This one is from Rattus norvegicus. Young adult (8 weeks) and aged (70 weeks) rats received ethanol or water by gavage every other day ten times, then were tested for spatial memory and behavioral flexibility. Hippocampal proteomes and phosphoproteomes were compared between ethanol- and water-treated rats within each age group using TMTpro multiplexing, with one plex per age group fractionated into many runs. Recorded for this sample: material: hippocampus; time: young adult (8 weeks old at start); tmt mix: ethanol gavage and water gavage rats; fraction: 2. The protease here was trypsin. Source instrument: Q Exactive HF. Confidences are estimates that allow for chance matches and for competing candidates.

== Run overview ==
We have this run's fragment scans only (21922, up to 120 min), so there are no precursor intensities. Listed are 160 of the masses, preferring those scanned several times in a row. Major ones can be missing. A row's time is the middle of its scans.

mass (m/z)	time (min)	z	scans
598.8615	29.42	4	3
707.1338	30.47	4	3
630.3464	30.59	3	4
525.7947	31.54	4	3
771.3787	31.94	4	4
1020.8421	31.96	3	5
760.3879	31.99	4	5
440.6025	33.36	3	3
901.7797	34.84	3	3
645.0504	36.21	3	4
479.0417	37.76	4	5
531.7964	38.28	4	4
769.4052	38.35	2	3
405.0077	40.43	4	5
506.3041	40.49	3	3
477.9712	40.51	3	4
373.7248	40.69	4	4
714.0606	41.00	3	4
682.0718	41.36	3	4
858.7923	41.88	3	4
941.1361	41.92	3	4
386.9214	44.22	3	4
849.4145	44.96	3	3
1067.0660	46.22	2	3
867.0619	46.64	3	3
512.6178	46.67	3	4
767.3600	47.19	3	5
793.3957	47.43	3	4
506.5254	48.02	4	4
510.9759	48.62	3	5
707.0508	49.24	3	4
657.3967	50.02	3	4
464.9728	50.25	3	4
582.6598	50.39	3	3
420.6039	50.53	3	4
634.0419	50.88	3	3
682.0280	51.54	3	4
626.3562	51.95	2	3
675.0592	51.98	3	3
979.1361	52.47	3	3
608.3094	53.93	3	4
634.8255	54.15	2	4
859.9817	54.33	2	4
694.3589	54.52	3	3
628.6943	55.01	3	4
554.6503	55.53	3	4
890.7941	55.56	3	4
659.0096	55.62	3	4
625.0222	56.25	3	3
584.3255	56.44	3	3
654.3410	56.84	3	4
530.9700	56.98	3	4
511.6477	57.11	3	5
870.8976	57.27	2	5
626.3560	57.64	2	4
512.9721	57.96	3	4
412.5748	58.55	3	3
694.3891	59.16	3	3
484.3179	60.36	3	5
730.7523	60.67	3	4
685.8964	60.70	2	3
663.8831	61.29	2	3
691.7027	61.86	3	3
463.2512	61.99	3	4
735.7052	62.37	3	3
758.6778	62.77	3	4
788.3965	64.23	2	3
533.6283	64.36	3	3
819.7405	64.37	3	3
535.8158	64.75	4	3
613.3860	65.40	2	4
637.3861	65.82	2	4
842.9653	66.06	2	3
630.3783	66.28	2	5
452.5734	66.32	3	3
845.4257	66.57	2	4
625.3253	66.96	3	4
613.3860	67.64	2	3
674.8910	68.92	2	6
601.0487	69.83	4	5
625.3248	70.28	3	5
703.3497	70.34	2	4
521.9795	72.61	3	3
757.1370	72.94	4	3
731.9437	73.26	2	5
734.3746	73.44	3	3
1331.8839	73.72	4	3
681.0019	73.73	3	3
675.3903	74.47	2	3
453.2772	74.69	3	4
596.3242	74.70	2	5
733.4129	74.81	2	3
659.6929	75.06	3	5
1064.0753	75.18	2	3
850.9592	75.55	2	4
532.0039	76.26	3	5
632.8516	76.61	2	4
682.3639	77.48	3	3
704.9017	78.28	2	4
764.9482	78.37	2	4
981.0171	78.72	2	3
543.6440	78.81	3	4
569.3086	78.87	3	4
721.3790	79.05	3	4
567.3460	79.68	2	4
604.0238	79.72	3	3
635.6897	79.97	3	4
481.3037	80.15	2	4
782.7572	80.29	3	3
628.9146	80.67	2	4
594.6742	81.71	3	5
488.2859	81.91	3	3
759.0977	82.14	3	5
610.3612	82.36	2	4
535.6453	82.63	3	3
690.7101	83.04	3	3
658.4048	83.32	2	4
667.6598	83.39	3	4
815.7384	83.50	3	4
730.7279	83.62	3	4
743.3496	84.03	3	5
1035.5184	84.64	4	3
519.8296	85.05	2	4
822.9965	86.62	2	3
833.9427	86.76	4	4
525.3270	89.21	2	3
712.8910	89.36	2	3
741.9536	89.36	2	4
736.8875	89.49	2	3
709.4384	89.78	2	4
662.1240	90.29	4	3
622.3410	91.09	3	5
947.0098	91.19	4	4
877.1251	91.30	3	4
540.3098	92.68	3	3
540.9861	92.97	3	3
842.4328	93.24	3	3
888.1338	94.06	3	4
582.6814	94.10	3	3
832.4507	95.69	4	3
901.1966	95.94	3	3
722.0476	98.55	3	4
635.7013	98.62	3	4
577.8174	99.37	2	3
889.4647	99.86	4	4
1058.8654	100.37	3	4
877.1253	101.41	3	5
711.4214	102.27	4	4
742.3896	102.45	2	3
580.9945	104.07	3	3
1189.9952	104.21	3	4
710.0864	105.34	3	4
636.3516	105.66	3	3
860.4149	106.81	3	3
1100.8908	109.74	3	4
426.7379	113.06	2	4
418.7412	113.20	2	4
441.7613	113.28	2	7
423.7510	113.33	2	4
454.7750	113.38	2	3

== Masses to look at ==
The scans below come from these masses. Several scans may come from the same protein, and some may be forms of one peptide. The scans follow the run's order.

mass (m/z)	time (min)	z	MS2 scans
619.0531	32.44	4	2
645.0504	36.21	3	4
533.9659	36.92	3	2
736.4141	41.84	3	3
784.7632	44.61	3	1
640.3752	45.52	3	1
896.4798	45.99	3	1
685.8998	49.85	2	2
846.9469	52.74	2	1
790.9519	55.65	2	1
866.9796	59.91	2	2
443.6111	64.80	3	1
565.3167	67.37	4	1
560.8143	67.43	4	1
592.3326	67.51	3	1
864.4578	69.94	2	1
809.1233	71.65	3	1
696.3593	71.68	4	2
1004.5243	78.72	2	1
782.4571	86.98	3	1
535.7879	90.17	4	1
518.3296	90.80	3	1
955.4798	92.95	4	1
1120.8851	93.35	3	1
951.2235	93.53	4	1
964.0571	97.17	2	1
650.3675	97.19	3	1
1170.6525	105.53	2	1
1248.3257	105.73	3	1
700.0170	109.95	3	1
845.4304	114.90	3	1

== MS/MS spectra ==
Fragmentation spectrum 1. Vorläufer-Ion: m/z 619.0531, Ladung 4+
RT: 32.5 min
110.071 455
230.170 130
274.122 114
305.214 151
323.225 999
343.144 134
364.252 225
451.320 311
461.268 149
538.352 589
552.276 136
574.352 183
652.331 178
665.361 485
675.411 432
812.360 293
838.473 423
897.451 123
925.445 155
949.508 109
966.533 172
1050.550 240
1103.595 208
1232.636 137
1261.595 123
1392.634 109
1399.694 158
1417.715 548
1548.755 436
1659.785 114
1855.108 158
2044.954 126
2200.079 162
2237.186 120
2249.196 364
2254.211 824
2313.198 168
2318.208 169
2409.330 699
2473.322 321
Assignment: [TMTpro]-LC[Carbamidomethyl]SMEMGQEHQYHSK[TMTpro]
Estimated confidence: 99%
Protein: Calcium-dependent secretion activator 1 (Cadps, Q62717)
Marked peaks: imm(H) at 110.071, tag ion at 305.214, y1 at 451.320, y2 at 538.352, b3 at 665.361, y3 at 675.411, y4 at 838.473, a5 at 897.451, b5 at 925.445, y5-NH3 at 949.508, y5 at 966.533, y6 at 1103.595, y7 at 1232.636, y9-H2O at 1399.694, y9 at 1417.715, y10 at 1548.755, y11-H2O at 1659.785

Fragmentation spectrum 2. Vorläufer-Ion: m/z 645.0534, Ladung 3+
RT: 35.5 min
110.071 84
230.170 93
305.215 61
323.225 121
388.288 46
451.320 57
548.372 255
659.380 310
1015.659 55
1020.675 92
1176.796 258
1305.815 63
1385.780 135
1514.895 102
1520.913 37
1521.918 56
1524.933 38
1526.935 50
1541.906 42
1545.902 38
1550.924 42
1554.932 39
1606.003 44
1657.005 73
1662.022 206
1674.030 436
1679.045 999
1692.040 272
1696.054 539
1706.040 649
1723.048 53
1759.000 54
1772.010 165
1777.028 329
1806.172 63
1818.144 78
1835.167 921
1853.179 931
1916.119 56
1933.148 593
Assignment: [TMTpro]-ERS[Phospho]PVK[TMTpro]PK[TMTpro]
Estimated confidence: 90%
Protein: RNA-binding protein 15 (Rbm15, M0R3Z8)
Marked peaks: tag ion at 305.215, y1 at 451.320, y2 at 548.372, b3-H3PO4 at 659.380, y5 at 1176.796, b6 at 1385.780, parent at 1933.148

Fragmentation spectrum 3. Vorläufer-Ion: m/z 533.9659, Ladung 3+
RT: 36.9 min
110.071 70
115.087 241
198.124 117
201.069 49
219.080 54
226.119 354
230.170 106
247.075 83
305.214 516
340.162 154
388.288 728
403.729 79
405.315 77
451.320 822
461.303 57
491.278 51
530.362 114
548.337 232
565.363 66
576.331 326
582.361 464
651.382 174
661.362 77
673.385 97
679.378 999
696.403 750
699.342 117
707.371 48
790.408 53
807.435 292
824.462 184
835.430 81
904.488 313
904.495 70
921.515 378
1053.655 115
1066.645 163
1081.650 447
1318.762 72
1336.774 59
Assignment: MDK[TMTpro]PQNMK[TMTpro]
Estimated confidence: 99%
Protein: Calcium-dependent secretion activator 1 (Cadps, Q62717)
Marked peaks: PQ-CO internal at 198.124, a2 at 219.080, PQ internal at 226.119, b2 at 247.075, tag ion at 305.214, PQN internal at 340.162, y1 at 451.320, K[TMTpro]P internal at 530.362, DK[TMTpro] internal at 548.337, y2 at 582.361, a3 at 651.382, b3-H2O at 661.362, b3 at 679.378, y3 at 696.403, y4-NH3 at 807.435, y4 at 824.462, b5 at 904.488, y5 at 921.515

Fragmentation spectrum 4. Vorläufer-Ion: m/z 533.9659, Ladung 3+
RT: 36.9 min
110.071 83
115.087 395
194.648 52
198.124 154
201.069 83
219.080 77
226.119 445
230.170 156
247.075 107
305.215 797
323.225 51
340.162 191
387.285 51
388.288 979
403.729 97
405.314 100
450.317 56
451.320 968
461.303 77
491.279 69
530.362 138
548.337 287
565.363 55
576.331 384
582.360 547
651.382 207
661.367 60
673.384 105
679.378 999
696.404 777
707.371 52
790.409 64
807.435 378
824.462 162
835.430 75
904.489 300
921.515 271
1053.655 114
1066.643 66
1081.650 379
Same precursor as scan 3 and at about the same time. Recurring here: scan 3's b2, b3, b5, y1, y2, y3, y4 and y5.
Assignment: MDK[TMTpro]PQNMK[TMTpro]
Estimated confidence: 99%
Protein: Calcium-dependent secretion activator 1 (Cadps, Q62717)
Marked peaks: PQ-CO internal at 198.124, a2 at 219.080, PQ internal at 226.119, b2 at 247.075, tag ion at 305.215, PQN internal at 340.162, y1 at 451.320, K[TMTpro]P internal at 530.362, DK[TMTpro] internal at 548.337, y2 at 582.360, a3 at 651.382, b3-H2O at 661.367, b3 at 679.378, y3 at 696.404, y4-NH3 at 807.435, y4 at 824.462, b5 at 904.489, y5 at 921.515

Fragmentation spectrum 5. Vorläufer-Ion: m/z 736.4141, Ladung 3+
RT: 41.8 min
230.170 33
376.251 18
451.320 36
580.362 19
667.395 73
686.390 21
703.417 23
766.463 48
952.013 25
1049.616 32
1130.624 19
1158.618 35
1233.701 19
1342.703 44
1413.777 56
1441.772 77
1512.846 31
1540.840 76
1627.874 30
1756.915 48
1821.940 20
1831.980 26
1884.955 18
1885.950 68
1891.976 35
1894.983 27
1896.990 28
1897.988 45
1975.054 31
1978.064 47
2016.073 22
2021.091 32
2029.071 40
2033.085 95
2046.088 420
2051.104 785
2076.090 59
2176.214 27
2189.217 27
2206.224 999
Assignment: [TMTpro]-AGGGRPSSPSPSVVSEK[TMTpro]
Estimated confidence: 99%
Protein: Calcium-dependent secretion activator 1 (Cadps, Q62717)
Marked peaks: b1 at 376.251, y1 at 451.320, y2 at 580.362, y3 at 667.395, b5-NH3 at 686.390, b5 at 703.417, y4 at 766.463, y7 at 1049.616, a10 at 1130.624, b10 at 1158.618, y9 at 1233.701, b12 at 1342.703, a13 at 1413.777, b13 at 1441.772, a14 at 1512.846, b14 at 1540.840, b15 at 1627.874, b16 at 1756.915, y16 at 1831.980

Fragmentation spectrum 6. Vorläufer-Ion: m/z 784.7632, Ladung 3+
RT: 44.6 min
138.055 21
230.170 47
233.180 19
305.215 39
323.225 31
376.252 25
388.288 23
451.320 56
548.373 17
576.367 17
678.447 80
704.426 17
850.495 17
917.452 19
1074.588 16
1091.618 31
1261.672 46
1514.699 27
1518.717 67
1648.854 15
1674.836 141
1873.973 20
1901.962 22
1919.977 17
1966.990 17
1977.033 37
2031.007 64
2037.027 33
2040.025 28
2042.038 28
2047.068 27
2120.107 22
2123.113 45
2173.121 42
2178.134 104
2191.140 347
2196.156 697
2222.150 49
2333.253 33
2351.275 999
Assignment: [TMTpro]-ASLQSGSRPGQEGDGGLK[TMTpro]
Estimated confidence: 90%
Protein: Protein HEXIM1 (Hexim1, Q5M9G1)
Marked peaks: tag ion at 305.215, b1 at 376.252, y1 at 451.320, a3 at 548.373, b3 at 576.367, y4 at 678.447, b4 at 704.426, y6 at 850.495, b8-NH3 at 1074.588, b8 at 1091.618, y10 at 1261.672, y14 at 1648.854, b14 at 1674.836, a17 at 1873.973, b17 at 1901.962, y17 at 1977.033

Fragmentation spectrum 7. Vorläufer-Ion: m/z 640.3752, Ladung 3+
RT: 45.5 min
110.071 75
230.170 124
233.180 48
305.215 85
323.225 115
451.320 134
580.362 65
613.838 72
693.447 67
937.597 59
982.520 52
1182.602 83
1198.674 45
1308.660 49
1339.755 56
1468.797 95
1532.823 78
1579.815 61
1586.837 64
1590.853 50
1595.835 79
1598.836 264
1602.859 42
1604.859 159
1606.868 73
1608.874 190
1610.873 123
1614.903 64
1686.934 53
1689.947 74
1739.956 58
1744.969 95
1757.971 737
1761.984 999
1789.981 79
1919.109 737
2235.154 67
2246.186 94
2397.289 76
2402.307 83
Assignment: [TMTpro]-K[TMTpro]AEC[Carbamidomethyl]ELEK[TMTpro]
Estimated confidence: 90%
Protein: Origin recognition complex subunit 2 (Orc2, Q75PQ8)
Marked peaks: tag ion at 305.215, y1 at 451.320, y2 at 580.362, b5^2+ at 613.838, y3 at 693.447, b3 at 937.597, y5 at 982.520, y7 at 1182.602, b6 at 1339.755, b7 at 1468.797, parent at 1919.109

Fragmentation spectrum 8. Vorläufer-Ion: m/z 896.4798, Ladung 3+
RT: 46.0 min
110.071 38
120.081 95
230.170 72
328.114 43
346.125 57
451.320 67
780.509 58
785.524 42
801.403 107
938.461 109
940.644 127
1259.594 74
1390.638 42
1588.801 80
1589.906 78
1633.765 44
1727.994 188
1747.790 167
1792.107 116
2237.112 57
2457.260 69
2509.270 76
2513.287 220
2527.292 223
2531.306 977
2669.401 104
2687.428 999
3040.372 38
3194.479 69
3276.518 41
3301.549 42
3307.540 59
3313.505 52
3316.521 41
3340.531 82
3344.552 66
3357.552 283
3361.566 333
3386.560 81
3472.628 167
Assignment: RGQTC[Carbamidomethyl]VVHYTGMLEDGK[TMTpro]K[TMTpro]
Estimated confidence: 90%
Protein: Peptidyl-prolyl cis-trans isomerase FKBP1A (Fkbp1a, Q62658)
Marked peaks: imm(H) at 110.071, y1 at 451.320, b7 at 801.403, b8 at 938.461, y3 at 940.644, b11 at 1259.594, b12 at 1390.638, b15 at 1747.790, b17 at 2237.112, y16-NH3 at 2457.260, y17 at 2531.306, parent at 2687.428

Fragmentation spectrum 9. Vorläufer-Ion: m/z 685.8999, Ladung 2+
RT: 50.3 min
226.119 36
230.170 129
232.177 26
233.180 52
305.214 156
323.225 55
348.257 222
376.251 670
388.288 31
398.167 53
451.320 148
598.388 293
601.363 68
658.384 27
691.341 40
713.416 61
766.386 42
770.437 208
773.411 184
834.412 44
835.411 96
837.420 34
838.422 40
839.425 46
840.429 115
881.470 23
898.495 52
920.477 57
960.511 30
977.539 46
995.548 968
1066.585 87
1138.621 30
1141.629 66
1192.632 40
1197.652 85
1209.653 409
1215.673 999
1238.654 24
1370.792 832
Assignment: [TMTpro]-APQGDFK[TMTpro]
Estimated confidence: 99%
Protein: MICOS complex subunit Mic25 (Chchd6, D4A7N1)
Marked peaks: PQ internal at 226.119, tag ion at 305.214, a1 at 348.257, b1 at 376.251, PQGD internal at 398.167, y1 at 451.320, y2 at 598.388, b3 at 601.363, b4 at 658.384, y3 at 713.416, y4 at 770.437, b5 at 773.411, y5-NH3 at 881.470, y5 at 898.495, b6 at 920.477, y6-H2O at 977.539, y6 at 995.548, parent at 1370.792

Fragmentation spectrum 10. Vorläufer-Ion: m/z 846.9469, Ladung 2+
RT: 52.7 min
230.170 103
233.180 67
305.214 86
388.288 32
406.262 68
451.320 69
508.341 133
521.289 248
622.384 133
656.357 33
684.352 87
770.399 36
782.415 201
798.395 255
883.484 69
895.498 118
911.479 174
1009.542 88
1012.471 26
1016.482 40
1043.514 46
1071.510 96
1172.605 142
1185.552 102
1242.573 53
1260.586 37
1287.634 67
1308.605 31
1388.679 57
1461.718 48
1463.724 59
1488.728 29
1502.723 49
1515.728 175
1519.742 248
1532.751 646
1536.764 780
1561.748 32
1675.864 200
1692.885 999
Assignment: [TMTpro]-TDYNLC[Carbamidomethyl]NGK[TMTpro]
Estimated confidence: 99%
Protein: Calcium-dependent secretion activator 1 (Cadps, Q62717)
Marked peaks: tag ion at 305.214, b1 at 406.262, y1 at 451.320, y2 at 508.341, b2 at 521.289, y3 at 622.384, a3 at 656.357, b3 at 684.352, a4 at 770.399, y4 at 782.415, b4 at 798.395, a5 at 883.484, y5 at 895.498, b5 at 911.479, y6 at 1009.542, a6 at 1043.514, b6 at 1071.510, y7 at 1172.605, b7 at 1185.552, b8 at 1242.573, y8 at 1287.634, parent at 1692.885

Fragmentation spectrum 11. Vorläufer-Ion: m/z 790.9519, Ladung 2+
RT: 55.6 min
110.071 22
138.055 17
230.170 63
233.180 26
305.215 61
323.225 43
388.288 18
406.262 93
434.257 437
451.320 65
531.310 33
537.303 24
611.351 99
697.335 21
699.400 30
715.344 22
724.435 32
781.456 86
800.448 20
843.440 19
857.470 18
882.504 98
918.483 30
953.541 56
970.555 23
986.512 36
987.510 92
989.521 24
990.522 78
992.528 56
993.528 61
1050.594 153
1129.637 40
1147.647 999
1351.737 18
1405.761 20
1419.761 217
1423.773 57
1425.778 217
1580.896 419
Assignment: [TMTpro]-EPPATGLC[Carbamidomethyl]K[TMTpro]
Estimated confidence: 99%
Protein: IQ motif and Sec7 domain ArfGEF 2 (Iqsec2, A0A8I6GKX8)
Marked peaks: tag ion at 305.215, a1 at 406.262, b1 at 434.257, y1 at 451.320, b2 at 531.310, PPATGL internal at 537.303, y2 at 611.351, b4 at 699.400, y3 at 724.435, y4 at 781.456, b5 at 800.448, b6 at 857.470, y5 at 882.504, y6 at 953.541, b7 at 970.555, y7 at 1050.594, y8-H2O at 1129.637, y8 at 1147.647, parent at 1580.896

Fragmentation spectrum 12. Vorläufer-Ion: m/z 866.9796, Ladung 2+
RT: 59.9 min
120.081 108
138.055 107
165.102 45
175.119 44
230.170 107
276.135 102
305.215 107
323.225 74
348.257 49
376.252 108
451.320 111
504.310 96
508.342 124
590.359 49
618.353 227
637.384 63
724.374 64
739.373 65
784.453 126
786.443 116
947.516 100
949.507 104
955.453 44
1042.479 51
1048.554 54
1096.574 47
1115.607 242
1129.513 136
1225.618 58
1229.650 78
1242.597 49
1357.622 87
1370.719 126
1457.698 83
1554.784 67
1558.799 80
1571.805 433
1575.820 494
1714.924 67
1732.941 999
Assignment: [TMTpro]-AQNPAYFEGK[TMTpro]
Estimated confidence: 99%
Protein: IQ motif and Sec7 domain ArfGEF 2 (Iqsec2, A0A8I6GKX8)
Marked peaks: imm(F) at 120.081, tag ion at 305.215, a1 at 348.257, b1 at 376.252, y1 at 451.320, b2 at 504.310, y2 at 508.342, a3 at 590.359, b3 at 618.353, y3 at 637.384, y4 at 784.453, b5 at 786.443, y5 at 947.516, b6 at 949.507, b7 at 1096.574, y7 at 1115.607, b8 at 1225.618, y8 at 1229.650, parent at 1732.941

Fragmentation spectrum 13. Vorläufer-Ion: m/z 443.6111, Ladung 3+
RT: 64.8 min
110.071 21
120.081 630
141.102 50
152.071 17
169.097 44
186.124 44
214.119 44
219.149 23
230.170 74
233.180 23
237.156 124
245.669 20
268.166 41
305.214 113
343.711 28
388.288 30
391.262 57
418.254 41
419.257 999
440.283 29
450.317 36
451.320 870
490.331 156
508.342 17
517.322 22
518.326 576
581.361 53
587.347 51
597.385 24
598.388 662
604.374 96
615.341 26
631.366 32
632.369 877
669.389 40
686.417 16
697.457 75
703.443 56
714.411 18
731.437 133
Assignment: [TMTpro]-GGFQALK[TMTpro]
Estimated confidence: 70%
Protein: Anthrax toxin receptor (Antxr2, A0A8I5ZVI5), if the peptide is right
Marked peaks: imm(F) at 120.081, tag ion at 305.214, a2 at 391.262, b2 at 419.257, y1 at 451.320

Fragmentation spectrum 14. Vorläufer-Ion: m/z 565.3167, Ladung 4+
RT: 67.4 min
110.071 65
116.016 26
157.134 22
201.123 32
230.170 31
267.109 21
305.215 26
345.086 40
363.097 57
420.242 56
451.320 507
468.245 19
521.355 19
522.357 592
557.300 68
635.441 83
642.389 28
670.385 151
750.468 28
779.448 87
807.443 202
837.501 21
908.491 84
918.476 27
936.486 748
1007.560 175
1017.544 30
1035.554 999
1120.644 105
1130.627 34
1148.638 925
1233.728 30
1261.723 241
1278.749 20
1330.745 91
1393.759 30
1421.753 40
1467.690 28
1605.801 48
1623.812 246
Assignment: [TMTpro]-DHLHEVLLC[Carbamidomethyl]SDLAK[TMTpro]
Estimated confidence: 99%
Protein: MICOS complex subunit Mic25 (Chchd6, D4A7N1)
Marked peaks: imm(H) at 110.071, HE internal at 267.109, tag ion at 305.215, C[Carbamidomethyl]SD-H2O internal at 345.086, C[Carbamidomethyl]SD internal at 363.097, b1 at 420.242, y1 at 451.320, y2 at 522.357, b2 at 557.300, y3 at 635.441, a3 at 642.389, b3 at 670.385, y4 at 750.468, a4 at 779.448, b4 at 807.443, y5 at 837.501, a5 at 908.491, b5-H2O at 918.476, b5 at 936.486, a6 at 1007.560, b6-H2O at 1017.544, b6 at 1035.554, a7 at 1120.644, b7-H2O at 1130.627, b7 at 1148.638, a8 at 1233.728, b8 at 1261.723, a9 at 1393.759, b9 at 1421.753, b11-H2O at 1605.801, b11 at 1623.812

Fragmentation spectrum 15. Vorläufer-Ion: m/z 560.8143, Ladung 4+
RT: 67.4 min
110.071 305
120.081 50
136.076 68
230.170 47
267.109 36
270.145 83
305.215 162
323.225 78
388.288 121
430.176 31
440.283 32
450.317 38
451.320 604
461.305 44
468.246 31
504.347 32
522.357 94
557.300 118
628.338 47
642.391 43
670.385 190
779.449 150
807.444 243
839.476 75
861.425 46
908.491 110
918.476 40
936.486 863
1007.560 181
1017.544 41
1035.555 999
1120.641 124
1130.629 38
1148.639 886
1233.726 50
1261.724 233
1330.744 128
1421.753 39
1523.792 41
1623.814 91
Against scan 14, this peptide measures about 18.01 Da lighter. The peaks in common include scan 14's b4, b5, b6, b7, b8, b9, y1 and y2.
Assignment: [TMTpro]-DHLHEVLLC[Carbamidomethyl]S[Dehydrated]DLAK[TMTpro]
Estimated confidence: 65%
Could also be: [TMTpro]-DHLHEVLLC[Carbamidomethyl]SD[Dehydrated]LAK[TMTpro] 25%
Protein: MICOS complex subunit Mic25 (Chchd6, D4A7N1)
Marked peaks (top candidate): imm(H) at 110.071, HE internal at 267.109, b2-H2O^2+ at 270.145, tag ion at 305.215, y1 at 451.320, y2-H2O at 504.347, y2 at 522.357, b2 at 557.300, a3 at 642.391, b3 at 670.385, a4 at 779.449, b4 at 807.444, a5 at 908.491, b5-H2O at 918.476, b5 at 936.486, a6 at 1007.560, b6-H2O at 1017.544, b6 at 1035.555, a7 at 1120.641, b7-H2O at 1130.629, b7 at 1148.639, a8 at 1233.726, b8 at 1261.724, b9 at 1421.753

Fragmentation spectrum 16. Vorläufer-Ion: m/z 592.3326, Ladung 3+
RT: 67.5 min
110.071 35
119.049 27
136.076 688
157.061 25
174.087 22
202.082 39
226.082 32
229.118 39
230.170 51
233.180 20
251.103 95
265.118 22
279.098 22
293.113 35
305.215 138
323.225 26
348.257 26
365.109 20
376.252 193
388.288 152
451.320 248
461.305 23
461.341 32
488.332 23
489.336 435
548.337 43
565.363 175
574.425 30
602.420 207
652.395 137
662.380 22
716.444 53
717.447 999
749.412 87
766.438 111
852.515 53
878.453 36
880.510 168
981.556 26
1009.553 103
Assignment: [TMTpro]-ALIDYENSNK[TMTpro]
Estimated confidence: 99%
Protein: Sorting nexin-5 (Snx5, B1H267)
Marked peaks: imm(Y) at 136.076, NS-CO internal at 174.087, NS internal at 202.082, ID internal at 229.118, DY-CO internal at 251.103, YE-CO internal at 265.118, DY internal at 279.098, YE internal at 293.113, tag ion at 305.215, a1 at 348.257, b1 at 376.252, y1 at 451.320, a2 at 461.341, b2 at 489.336, y2-NH3 at 548.337, y2 at 565.363, a3 at 574.425, b3 at 602.420, y3 at 652.395, b4 at 717.447, y4-NH3 at 749.412, y4 at 766.438, a5 at 852.515, y5-NH3 at 878.453, b5 at 880.510, a6 at 981.556, b6 at 1009.553

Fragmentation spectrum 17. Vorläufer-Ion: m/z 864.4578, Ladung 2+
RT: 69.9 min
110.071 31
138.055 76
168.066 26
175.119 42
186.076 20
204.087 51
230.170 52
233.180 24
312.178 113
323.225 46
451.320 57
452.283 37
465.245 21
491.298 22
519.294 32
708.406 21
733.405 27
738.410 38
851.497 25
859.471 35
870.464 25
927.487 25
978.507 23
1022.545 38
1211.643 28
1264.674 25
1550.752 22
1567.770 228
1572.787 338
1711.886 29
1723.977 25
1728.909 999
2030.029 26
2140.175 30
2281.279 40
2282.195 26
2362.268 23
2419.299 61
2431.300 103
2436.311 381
Assignment: [TMTpro]-C[Carbamidomethyl]LEQAALVNYSR
Estimated confidence: 60%
Protein: Calcium-dependent secretion activator 1 (Cadps, Q62717), if the peptide is right
Marked peaks: y1 at 175.119, b1 at 465.245, y6-H2O at 733.405

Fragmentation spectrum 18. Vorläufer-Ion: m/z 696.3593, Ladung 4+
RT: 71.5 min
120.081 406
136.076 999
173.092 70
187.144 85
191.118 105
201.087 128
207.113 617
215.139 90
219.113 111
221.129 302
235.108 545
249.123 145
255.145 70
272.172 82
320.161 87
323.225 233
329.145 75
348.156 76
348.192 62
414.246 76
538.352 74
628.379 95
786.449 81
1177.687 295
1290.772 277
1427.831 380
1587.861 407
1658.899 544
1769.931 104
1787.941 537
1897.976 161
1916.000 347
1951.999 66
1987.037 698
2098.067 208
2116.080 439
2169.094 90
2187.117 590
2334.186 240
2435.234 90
Assignment: [TMTpro]-YALTFAEAQEAC[Carbamidomethyl]HLSSATIAAPR
Estimated confidence: 60%
Protein: Neurocan core protein (Ncan, P55067), if the peptide is right
Marked peaks: imm(F) at 120.081, imm(Y) at 136.076, y2-NH3 at 255.145, y2 at 272.172, y4 at 414.246, y6 at 628.379, y8 at 786.449

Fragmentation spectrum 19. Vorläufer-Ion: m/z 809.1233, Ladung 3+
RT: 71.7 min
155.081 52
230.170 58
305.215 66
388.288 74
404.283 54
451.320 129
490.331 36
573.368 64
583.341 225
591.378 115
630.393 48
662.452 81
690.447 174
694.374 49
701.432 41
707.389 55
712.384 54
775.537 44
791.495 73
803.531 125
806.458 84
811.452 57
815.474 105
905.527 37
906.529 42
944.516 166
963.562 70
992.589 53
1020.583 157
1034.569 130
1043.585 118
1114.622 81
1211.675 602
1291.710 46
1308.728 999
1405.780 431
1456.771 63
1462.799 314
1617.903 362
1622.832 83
Assignment: [TMTpro]-KGTVLC[Carbamidomethyl]GPPPAVENASLVGVR
Estimated confidence: 85%
Could also be: K[TMTpro]GTVLC[Carbamidomethyl]GPPPAVENASLVGVR 15%
Protein: Neurocan core protein (Ncan, P55067)
Marked peaks (top candidate): GP internal at 155.081, tag ion at 305.215, b2 at 490.331, b3-H2O at 573.368, b3 at 591.378, y6 at 630.393, a4 at 662.452, b4 at 690.447, y7 at 701.432, a5 at 775.537, b5 at 803.531, y8 at 815.474, y9 at 944.516, b6 at 963.562, a7 at 992.589, b7 at 1020.583, y10 at 1043.585, y11 at 1114.622, y12 at 1211.675, y13-NH3 at 1291.710, y13 at 1308.728, y14 at 1405.780, y15 at 1462.799, y16 at 1622.832

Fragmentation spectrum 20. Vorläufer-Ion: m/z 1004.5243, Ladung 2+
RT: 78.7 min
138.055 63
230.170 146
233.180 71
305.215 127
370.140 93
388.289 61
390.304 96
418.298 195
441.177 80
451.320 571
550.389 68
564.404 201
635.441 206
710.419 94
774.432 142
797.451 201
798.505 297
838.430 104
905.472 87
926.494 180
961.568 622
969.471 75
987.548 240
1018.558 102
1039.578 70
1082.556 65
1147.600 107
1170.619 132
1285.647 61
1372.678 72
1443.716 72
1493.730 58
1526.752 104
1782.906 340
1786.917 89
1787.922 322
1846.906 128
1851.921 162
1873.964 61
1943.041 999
Assignment: [TMTpro]-LM[Oxidation]ASDMIESC[Carbamidomethyl]VK[TMTpro]
Estimated confidence: 99%
Protein: Calcium-dependent secretion activator 1 (Cadps, Q62717)
Marked peaks: tag ion at 305.215, a1 at 390.304, b1 at 418.298, y1 at 451.320, y2 at 550.389, y3 at 710.419, b5-CH4SO at 774.432, y4 at 797.451, b5 at 838.430, b6-CH4SO at 905.472, y5 at 926.494, b6 at 969.471, b7-CH4SO at 1018.558, y6 at 1039.578, b7 at 1082.556, b8-CH4SO at 1147.600, y7 at 1170.619, y8 at 1285.647, y9 at 1372.678, y10 at 1443.716, b11-CH4SO at 1493.730, y11-CH4SO at 1526.752

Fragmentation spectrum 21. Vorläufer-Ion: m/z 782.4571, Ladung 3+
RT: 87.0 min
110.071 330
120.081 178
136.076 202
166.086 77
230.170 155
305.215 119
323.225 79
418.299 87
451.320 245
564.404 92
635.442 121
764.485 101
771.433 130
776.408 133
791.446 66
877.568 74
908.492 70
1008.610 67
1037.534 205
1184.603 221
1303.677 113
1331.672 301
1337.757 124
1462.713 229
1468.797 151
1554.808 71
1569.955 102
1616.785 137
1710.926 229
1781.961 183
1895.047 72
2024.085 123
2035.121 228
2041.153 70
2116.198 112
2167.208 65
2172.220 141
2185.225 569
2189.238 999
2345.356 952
Assignment: [TMTpro]-LENDK[TMTpro]EMLEALK[TMTpro]
Estimated confidence: 99%
Protein: Conserved oligomeric Golgi complex subunit 6 (Cog6, Q68FP9)
Marked peaks: tag ion at 305.215, b1 at 418.299, y1 at 451.320, y2 at 564.404, y3 at 635.442, y4 at 764.485, b4 at 776.408, b8^2+ at 791.446, y5 at 877.568, y6 at 1008.610, b6 at 1337.757, b7 at 1468.797, y8 at 1569.955, b9 at 1710.926, b10 at 1781.961, b11 at 1895.047, parent at 2345.356

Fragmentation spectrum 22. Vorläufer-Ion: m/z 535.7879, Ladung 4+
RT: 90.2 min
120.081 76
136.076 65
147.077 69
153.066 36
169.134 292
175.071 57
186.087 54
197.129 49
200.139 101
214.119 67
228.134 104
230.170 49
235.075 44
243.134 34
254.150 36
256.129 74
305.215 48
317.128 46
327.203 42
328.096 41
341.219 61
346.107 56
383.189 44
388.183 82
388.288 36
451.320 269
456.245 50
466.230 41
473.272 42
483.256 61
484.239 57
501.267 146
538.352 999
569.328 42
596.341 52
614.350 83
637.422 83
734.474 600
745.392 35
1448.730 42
Assignment: SSVNLLMANLESM[Oxidation]PVSK[TMTpro]
Estimated confidence: 90%
Could also be: SSVNLLM[Oxidation]ANLESMPVSK[TMTpro] 5%
Protein: Calcium-dependent secretion activator 1 (Cadps, Q62717)
Marked peaks (top candidate): a2 at 147.077, PV-CO internal at 169.134, b2 at 175.071, AN internal at 186.087, PV internal at 197.129, NL-CO internal at 200.139, VN internal at 214.119, NL internal at 228.134, SM[Oxidation] internal at 235.075, LE internal at 243.134, b3-H2O at 256.129, tag ion at 305.215, MAN internal at 317.128, VNL internal at 327.203, NLL internal at 341.219, b4 at 388.183, y1 at 451.320, a5 at 473.272, b5-H2O at 483.256, b5-NH3 at 484.239, b5 at 501.267, y2 at 538.352, b6-H2O at 596.341, b6 at 614.350, y3 at 637.422, y4 at 734.474, b7 at 745.392

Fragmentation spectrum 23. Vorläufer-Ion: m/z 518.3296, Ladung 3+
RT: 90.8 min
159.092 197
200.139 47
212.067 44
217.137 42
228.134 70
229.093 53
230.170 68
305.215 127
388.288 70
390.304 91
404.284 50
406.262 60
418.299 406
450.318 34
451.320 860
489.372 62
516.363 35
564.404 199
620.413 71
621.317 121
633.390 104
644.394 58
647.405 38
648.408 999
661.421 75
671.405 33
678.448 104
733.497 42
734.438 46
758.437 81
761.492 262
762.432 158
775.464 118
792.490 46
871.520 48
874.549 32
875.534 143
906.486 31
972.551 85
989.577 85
Assignment: [TMTpro]-LVMLNNLK[TMTpro]
Estimated confidence: 99%
Protein: Volume-regulated anion channel subunit LRRC8C (Lrrc8c, Q498T9)
Marked peaks: LN-CO internal at 200.139, LN internal at 228.134, NN internal at 229.093, tag ion at 305.215, a1 at 390.304, b1 at 418.299, y1 at 451.320, a2 at 489.372, y2 at 564.404, a3 at 620.413, b3 at 648.408, y3-NH3 at 661.421, y3 at 678.448, a4 at 733.497, b4 at 761.492, y4-NH3 at 775.464, y4 at 792.490, b5 at 875.534, b6-NH3 at 972.551, b6 at 989.577

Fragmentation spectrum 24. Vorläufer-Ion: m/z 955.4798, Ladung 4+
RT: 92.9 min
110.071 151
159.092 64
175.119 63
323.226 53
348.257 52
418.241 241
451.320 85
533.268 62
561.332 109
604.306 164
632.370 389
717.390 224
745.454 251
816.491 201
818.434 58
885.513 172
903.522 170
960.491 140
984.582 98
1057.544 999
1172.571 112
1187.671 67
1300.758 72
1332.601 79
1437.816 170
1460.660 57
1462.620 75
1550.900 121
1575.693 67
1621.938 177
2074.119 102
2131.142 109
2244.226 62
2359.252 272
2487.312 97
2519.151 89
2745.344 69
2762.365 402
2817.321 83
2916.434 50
Assignment: [TMTpro]-QGAALASVGQLHLAWHEGLDQC[Carbamidomethyl]DPGWLADGSVR
Estimated confidence: 98%
Protein: Neurocan core protein (Ncan, P55067)
Marked peaks: imm(H) at 110.071, imm(W) at 159.092, y1 at 175.119, y4 at 418.241, y5 at 533.268, b3 at 561.332, y6 at 604.306, b4 at 632.370, y7 at 717.390, b5 at 745.454, b6 at 816.491, b7-H2O at 885.513, b7 at 903.522, y9 at 960.491, b8-H2O at 984.582, y10 at 1057.544, y11 at 1172.571, b10 at 1187.671, b11 at 1300.758, y12 at 1332.601, b12 at 1437.816, y13 at 1460.660, b13 at 1550.900, y14 at 1575.693, b14 at 1621.938, b17 at 2074.119, b18 at 2131.142, b19 at 2244.226, b20 at 2359.252, b21 at 2487.312, y22 at 2519.151, b23-NH3 at 2745.344, b23 at 2762.365, y25 at 2817.321, b25 at 2916.434

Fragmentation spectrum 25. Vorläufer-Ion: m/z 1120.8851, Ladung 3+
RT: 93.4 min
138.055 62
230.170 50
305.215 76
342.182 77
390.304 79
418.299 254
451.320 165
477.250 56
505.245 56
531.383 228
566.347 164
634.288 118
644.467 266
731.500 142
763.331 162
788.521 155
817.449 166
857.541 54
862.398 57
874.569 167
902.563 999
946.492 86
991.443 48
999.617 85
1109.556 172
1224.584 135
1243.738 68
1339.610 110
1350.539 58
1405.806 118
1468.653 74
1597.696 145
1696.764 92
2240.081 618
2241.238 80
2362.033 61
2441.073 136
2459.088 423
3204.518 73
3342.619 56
Assignment: [TMTpro]-ILLSGNPPFYEEVEEDDYENHDK[TMTpro]
Estimated confidence: 99%
Protein: CaM kinase-like vesicle-associated protein (Camkv, Q63092)
Marked peaks: tag ion at 305.215, PPF internal at 342.182, a1 at 390.304, b1 at 418.299, y1 at 451.320, PPFY internal at 505.245, b2 at 531.383, y2 at 566.347, PPFYE internal at 634.288, b3 at 644.467, b4 at 731.500, PPFYEE internal at 763.331, b5 at 788.521, y4 at 817.449, a6 at 874.569, b6 at 902.563, y5 at 946.492, b7 at 999.617, y6 at 1109.556, y7 at 1224.584, b9 at 1243.738, y8 at 1339.610, y9 at 1468.653, y10 at 1597.696, y11 at 1696.764, y16 at 2362.033, y17-H2O at 2441.073, y17 at 2459.088

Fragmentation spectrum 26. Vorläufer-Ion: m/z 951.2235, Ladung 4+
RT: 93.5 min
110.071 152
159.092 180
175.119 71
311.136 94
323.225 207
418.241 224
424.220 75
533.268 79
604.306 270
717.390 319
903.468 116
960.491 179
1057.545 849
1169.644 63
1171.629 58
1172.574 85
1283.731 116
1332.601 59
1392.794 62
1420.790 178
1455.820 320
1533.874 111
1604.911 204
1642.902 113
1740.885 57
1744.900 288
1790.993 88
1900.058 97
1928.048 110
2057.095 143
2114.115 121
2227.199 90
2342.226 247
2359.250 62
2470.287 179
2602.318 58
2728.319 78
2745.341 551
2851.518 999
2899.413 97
Assignment: [TMTpro]-QGAALASVGQ[Ammonia-loss]LHLAWHEGLDQC[Carbamidomethyl]DPGWLADGSVR
Estimated confidence: 40%
Could also be: [TMTpro]-Q[Ammonia-loss]GAALASVGQLHLAWHEGLDQC[Carbamidomethyl]DPGWLADGSVR 30%
Protein: Neurocan core protein (Ncan, P55067), if the peptide is right
Marked peaks (top candidate): imm(H) at 110.071, imm(W) at 159.092, y1 at 175.119, y4 at 418.241, y5 at 533.268, y6 at 604.306, y7 at 717.390, y8 at 903.468, y9 at 960.491, y10 at 1057.545, y11 at 1172.574, b11 at 1283.731, y12 at 1332.601, a12 at 1392.794, b12 at 1420.790, b13 at 1533.874, b14 at 1604.911, b15 at 1790.993, a16 at 1900.058, b16 at 1928.048, b17 at 2057.095, b18 at 2114.115, b19 at 2227.199, b20 at 2342.226, b21 at 2470.287, b23-NH3 at 2728.319, b23 at 2745.341, b25 at 2899.413

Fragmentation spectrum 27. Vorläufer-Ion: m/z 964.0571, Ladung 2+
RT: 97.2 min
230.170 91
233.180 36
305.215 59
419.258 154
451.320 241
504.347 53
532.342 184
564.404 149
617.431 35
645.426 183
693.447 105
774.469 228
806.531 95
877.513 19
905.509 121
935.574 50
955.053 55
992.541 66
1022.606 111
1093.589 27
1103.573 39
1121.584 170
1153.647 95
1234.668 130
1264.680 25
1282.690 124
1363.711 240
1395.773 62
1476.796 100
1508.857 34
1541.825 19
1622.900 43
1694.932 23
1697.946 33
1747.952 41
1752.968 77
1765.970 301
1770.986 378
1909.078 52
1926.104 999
Assignment: [TMTpro]-NLIEMSELEIK[TMTpro]
Estimated confidence: 99%
Protein: Sorting nexin-5 (Snx5, B1H267)
Marked peaks: tag ion at 305.215, b1 at 419.258, y1 at 451.320, a2 at 504.347, b2 at 532.342, y2 at 564.404, a3 at 617.431, b3 at 645.426, y3 at 693.447, b4 at 774.469, y4 at 806.531, a5 at 877.513, b5 at 905.509, y5 at 935.574, parent-H2O^2+ at 955.053, b6 at 992.541, y6 at 1022.606, a7 at 1093.589, b7-H2O at 1103.573, b7 at 1121.584, y7 at 1153.647, b8 at 1234.668, y8-H2O at 1264.680, y8 at 1282.690, b9 at 1363.711, y9 at 1395.773, b10 at 1476.796, y10 at 1508.857

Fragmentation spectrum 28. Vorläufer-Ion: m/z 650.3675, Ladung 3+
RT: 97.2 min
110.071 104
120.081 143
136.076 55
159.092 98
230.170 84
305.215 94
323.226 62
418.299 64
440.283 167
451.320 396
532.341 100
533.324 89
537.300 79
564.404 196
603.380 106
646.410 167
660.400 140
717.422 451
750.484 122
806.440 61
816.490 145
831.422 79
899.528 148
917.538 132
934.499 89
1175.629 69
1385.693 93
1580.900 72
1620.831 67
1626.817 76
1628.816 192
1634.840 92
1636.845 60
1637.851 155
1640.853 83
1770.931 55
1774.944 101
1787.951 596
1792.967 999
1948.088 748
Assignment: [TMTpro]-NLIEMSELEIK[TMTpro] with a sodium ion in place of a proton (+21.982 Da); the site is not settled
Estimated confidence: 40%
Protein: Sorting nexin-5 (Snx5, B1H267), if the peptide is right
Marked peaks: tag ion at 305.215, y1 at 451.320, b2 at 532.341, y2 at 564.404, y7 at 1175.629, b9 at 1385.693

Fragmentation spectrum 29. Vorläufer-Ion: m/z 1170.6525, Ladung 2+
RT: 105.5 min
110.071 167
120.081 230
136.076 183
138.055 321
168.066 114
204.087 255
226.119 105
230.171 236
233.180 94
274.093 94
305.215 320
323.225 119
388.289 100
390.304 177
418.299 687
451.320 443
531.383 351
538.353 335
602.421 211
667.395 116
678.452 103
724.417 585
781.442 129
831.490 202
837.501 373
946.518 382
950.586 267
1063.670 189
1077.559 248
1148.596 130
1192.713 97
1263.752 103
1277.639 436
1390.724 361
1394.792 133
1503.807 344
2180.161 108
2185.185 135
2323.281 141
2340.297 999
Assignment: [TMTpro]-LIANDDMAELLLGESK[TMTpro]
Estimated confidence: 99%
Protein: Tetratricopeptide repeat protein 7B (Ttc7b, A0A8I6A7F1)
Marked peaks: tag ion at 305.215, a1 at 390.304, b1 at 418.299, y1 at 451.320, b2 at 531.383, y2 at 538.353, b3 at 602.421, y3 at 667.395, y4 at 724.417, b5 at 831.490, y5 at 837.501, b6 at 946.518, y6 at 950.586, y7 at 1063.670, b7 at 1077.559, b8 at 1148.596, y8 at 1192.713, y9 at 1263.752, b9 at 1277.639, b10 at 1390.724, y10 at 1394.792, b11 at 1503.807, parent at 2340.297

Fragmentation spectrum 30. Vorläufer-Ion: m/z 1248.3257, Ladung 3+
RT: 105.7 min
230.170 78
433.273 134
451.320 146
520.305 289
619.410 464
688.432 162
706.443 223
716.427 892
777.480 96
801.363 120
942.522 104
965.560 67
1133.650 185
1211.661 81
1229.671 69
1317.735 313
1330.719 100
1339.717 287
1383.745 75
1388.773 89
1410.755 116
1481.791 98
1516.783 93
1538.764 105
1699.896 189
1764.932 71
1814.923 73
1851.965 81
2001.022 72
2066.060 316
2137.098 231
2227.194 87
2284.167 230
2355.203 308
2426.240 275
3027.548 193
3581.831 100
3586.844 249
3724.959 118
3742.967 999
Assignment: [TMTpro]-GASPVPESSLTADLLSVDAFAAPSPASTASPAK[TMTpro] + a sodium ion in place of a proton (+21.982 Da) (site open)
Estimated confidence: 90%
Protein: Synaptosome associated protein 91 (Snap91, F1LRK0)
Marked peaks: b2 at 433.273, y1 at 451.320, b3 at 520.305, y3 at 619.410, y4-H2O at 688.432, y4 at 706.443, b5 at 716.427, y5 at 777.480, b7 at 942.522, y7 at 965.560, y9 at 1133.650, b10-H2O at 1211.661, b10 at 1229.671, y11 at 1317.735, b11 at 1330.719, b12-H2O at 1383.745, y12 at 1388.773, b13 at 1516.783, y16 at 1814.923, y18 at 2001.022, b18 at 2066.060, b19 at 2137.098, y20 at 2227.194, b20 at 2284.167, b21 at 2355.203, b22 at 2426.240, y28 at 3027.548, parent at 3742.967

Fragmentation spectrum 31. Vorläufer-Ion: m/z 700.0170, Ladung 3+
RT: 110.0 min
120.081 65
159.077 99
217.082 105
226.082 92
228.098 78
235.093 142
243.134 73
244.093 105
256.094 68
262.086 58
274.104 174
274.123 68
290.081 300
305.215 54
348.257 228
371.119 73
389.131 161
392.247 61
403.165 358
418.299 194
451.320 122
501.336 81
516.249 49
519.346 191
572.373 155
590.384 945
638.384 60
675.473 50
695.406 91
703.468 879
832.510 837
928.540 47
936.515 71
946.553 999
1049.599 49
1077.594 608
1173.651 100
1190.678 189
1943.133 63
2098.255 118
Assignment: [TMTpro]-ITALENMLC[Carbamidomethyl]ELVDGTD
Estimated confidence: 99%
Protein: Coronin-6 (Coro6, Q920J3)
Marked peaks: GT internal at 159.077, y2-H2O at 217.082, EN-H2O internal at 226.082, y2 at 235.093, LE internal at 243.134, EN internal at 244.093, C[Carbamidomethyl]E-CO internal at 262.086, y3-H2O at 274.104, LC[Carbamidomethyl] internal at 274.123, C[Carbamidomethyl]E internal at 290.081, tag ion at 305.215, y4-H2O at 389.131, LC[Carbamidomethyl]E internal at 403.165, b1 at 418.299, b2-H2O at 501.336, LC[Carbamidomethyl]EL internal at 516.249, b2 at 519.346, b3-H2O at 572.373, b3 at 590.384, a4 at 675.473, b4 at 703.468, b5 at 832.510, b6-H2O at 928.540, b6 at 946.553, a7 at 1049.599, b7 at 1077.594, b8-NH3 at 1173.651, b8 at 1190.678

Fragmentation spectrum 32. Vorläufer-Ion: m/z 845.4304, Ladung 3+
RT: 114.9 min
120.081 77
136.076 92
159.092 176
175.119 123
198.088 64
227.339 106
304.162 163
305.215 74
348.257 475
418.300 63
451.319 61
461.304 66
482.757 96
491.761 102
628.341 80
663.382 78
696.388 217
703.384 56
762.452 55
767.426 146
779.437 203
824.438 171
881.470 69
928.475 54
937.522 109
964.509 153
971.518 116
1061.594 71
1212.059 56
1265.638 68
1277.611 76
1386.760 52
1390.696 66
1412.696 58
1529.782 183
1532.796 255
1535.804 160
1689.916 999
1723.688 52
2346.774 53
Assignment: unidentified

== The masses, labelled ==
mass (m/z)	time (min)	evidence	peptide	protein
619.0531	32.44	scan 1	[TMTpro]-LC[Carbamidomethyl]SMEMGQEHQYHSK[TMTpro]	Cadps
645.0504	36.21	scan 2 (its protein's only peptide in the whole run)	[TMTpro]-ERS[Phospho]PVK[TMTpro]PK[TMTpro]	Rbm15 (rests on one peptide)
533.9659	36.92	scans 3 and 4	MDK[TMTpro]PQNMK[TMTpro]	Cadps
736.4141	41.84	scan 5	[TMTpro]-AGGGRPSSPSPSVVSEK[TMTpro]	Cadps
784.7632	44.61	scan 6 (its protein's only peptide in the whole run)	[TMTpro]-ASLQSGSRPGQEGDGGLK[TMTpro]	Hexim1 (rests on one peptide)
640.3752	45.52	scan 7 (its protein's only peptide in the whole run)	[TMTpro]-K[TMTpro]AEC[Carbamidomethyl]ELEK[TMTpro]	Orc2 (rests on one peptide)
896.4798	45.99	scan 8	RGQTC[Carbamidomethyl]VVHYTGMLEDGK[TMTpro]K[TMTpro]	Fkbp1a
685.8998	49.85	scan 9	[TMTpro]-APQGDFK[TMTpro]	Chchd6
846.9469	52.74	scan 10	[TMTpro]-TDYNLC[Carbamidomethyl]NGK[TMTpro]	Cadps
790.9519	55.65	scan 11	[TMTpro]-EPPATGLC[Carbamidomethyl]K[TMTpro]	Iqsec2
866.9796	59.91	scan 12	[TMTpro]-AQNPAYFEGK[TMTpro]	Iqsec2
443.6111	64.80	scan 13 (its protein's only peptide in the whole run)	[TMTpro]-GGFQALK[TMTpro] (uncertain)	Antxr2, if the peptide is right (rests on one peptide)
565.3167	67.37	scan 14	[TMTpro]-DHLHEVLLC[Carbamidomethyl]SDLAK[TMTpro]	Chchd6
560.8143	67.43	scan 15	[TMTpro]-DHLHEVLLC[Carbamidomethyl]S[Dehydrated]DLAK[TMTpro] (site uncertain)	Chchd6
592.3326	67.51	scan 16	[TMTpro]-ALIDYENSNK[TMTpro]	Snx5
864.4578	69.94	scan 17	[TMTpro]-C[Carbamidomethyl]LEQAALVNYSR (uncertain)	Cadps, if the peptide is right
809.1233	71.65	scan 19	[TMTpro]-KGTVLC[Carbamidomethyl]GPPPAVENASLVGVR (site uncertain)	Ncan
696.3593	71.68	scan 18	[TMTpro]-YALTFAEAQEAC[Carbamidomethyl]HLSSATIAAPR (uncertain)	Ncan, if the peptide is right
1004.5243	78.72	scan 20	[TMTpro]-LM[Oxidation]ASDMIESC[Carbamidomethyl]VK[TMTpro]	Cadps
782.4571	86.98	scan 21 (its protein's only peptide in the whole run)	[TMTpro]-LENDK[TMTpro]EMLEALK[TMTpro]	Cog6 (rests on one peptide)
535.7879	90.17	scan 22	SSVNLLMANLESM[Oxidation]PVSK[TMTpro] (site uncertain)	Cadps
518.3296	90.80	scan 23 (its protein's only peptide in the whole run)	[TMTpro]-LVMLNNLK[TMTpro]	Lrrc8c (rests on one peptide)
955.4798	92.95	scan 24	[TMTpro]-QGAALASVGQLHLAWHEGLDQC[Carbamidomethyl]DPGWLADGSVR	Ncan
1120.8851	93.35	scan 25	[TMTpro]-ILLSGNPPFYEEVEEDDYENHDK[TMTpro]	Camkv
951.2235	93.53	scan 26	[TMTpro]-QGAALASVGQ[Ammonia-loss]LHLAWHEGLDQC[Carbamidomethyl]DPGWLADGSVR (only a guess)	Ncan, if the peptide is right
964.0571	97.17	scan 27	[TMTpro]-NLIEMSELEIK[TMTpro]	Snx5
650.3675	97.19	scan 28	[TMTpro]-NLIEMSELEIK[TMTpro] with a sodium ion in place of a proton (+21.982 Da); the site is not settled (only a guess)	Snx5, if the peptide is right
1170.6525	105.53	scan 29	[TMTpro]-LIANDDMAELLLGESK[TMTpro]	Ttc7b
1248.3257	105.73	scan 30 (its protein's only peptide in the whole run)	[TMTpro]-GASPVPESSLTADLLSVDAFAAPSPASTASPAK[TMTpro] plus a sodium ion in place of a proton (+21.982 Da), site not determined	Snap91 (rests on one peptide)
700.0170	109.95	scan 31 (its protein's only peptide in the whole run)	[TMTpro]-ITALENMLC[Carbamidomethyl]ELVDGTD	Coro6 (rests on one peptide)
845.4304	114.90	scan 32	unlabelled	-

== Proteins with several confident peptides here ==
- Scans 1, 3, 4, 5, 10, 20 and 22: 6 peptides of Calcium-dependent secretion activator 1 (Cadps, Q62717). These scans cover residues 82-98, 343-359, 514-521, 945-953, 1034-1045 and 1087-1101 of its 1289 residues. Scan 17 may belong here too.
- Scans 9, 14 and 15: 2 peptides of MICOS complex subunit Mic25 (Chchd6, D4A7N1). These scans cover residues 90-96 and 236-249 of its 261 residues.
- Scans 11 and 12: 2 peptides of IQ motif and Sec7 domain ArfGEF 2 (Iqsec2, A0A8I6GKX8). These scans cover residues 400-409 and 723-731 of its 1488 residues.
- Scans 16 and 27: 2 peptides of Sorting nexin-5 (Snx5, B1H267). These scans cover residues 315-324 and 375-385 of its 404 residues. Scan 28 may belong here too.
- Scans 19 and 24: 2 peptides of Neurocan core protein (Ncan, P55067). These scans cover residues 282-314 and 1151-1171 of its 1257 residues. Scans 18 and 26 may belong here too.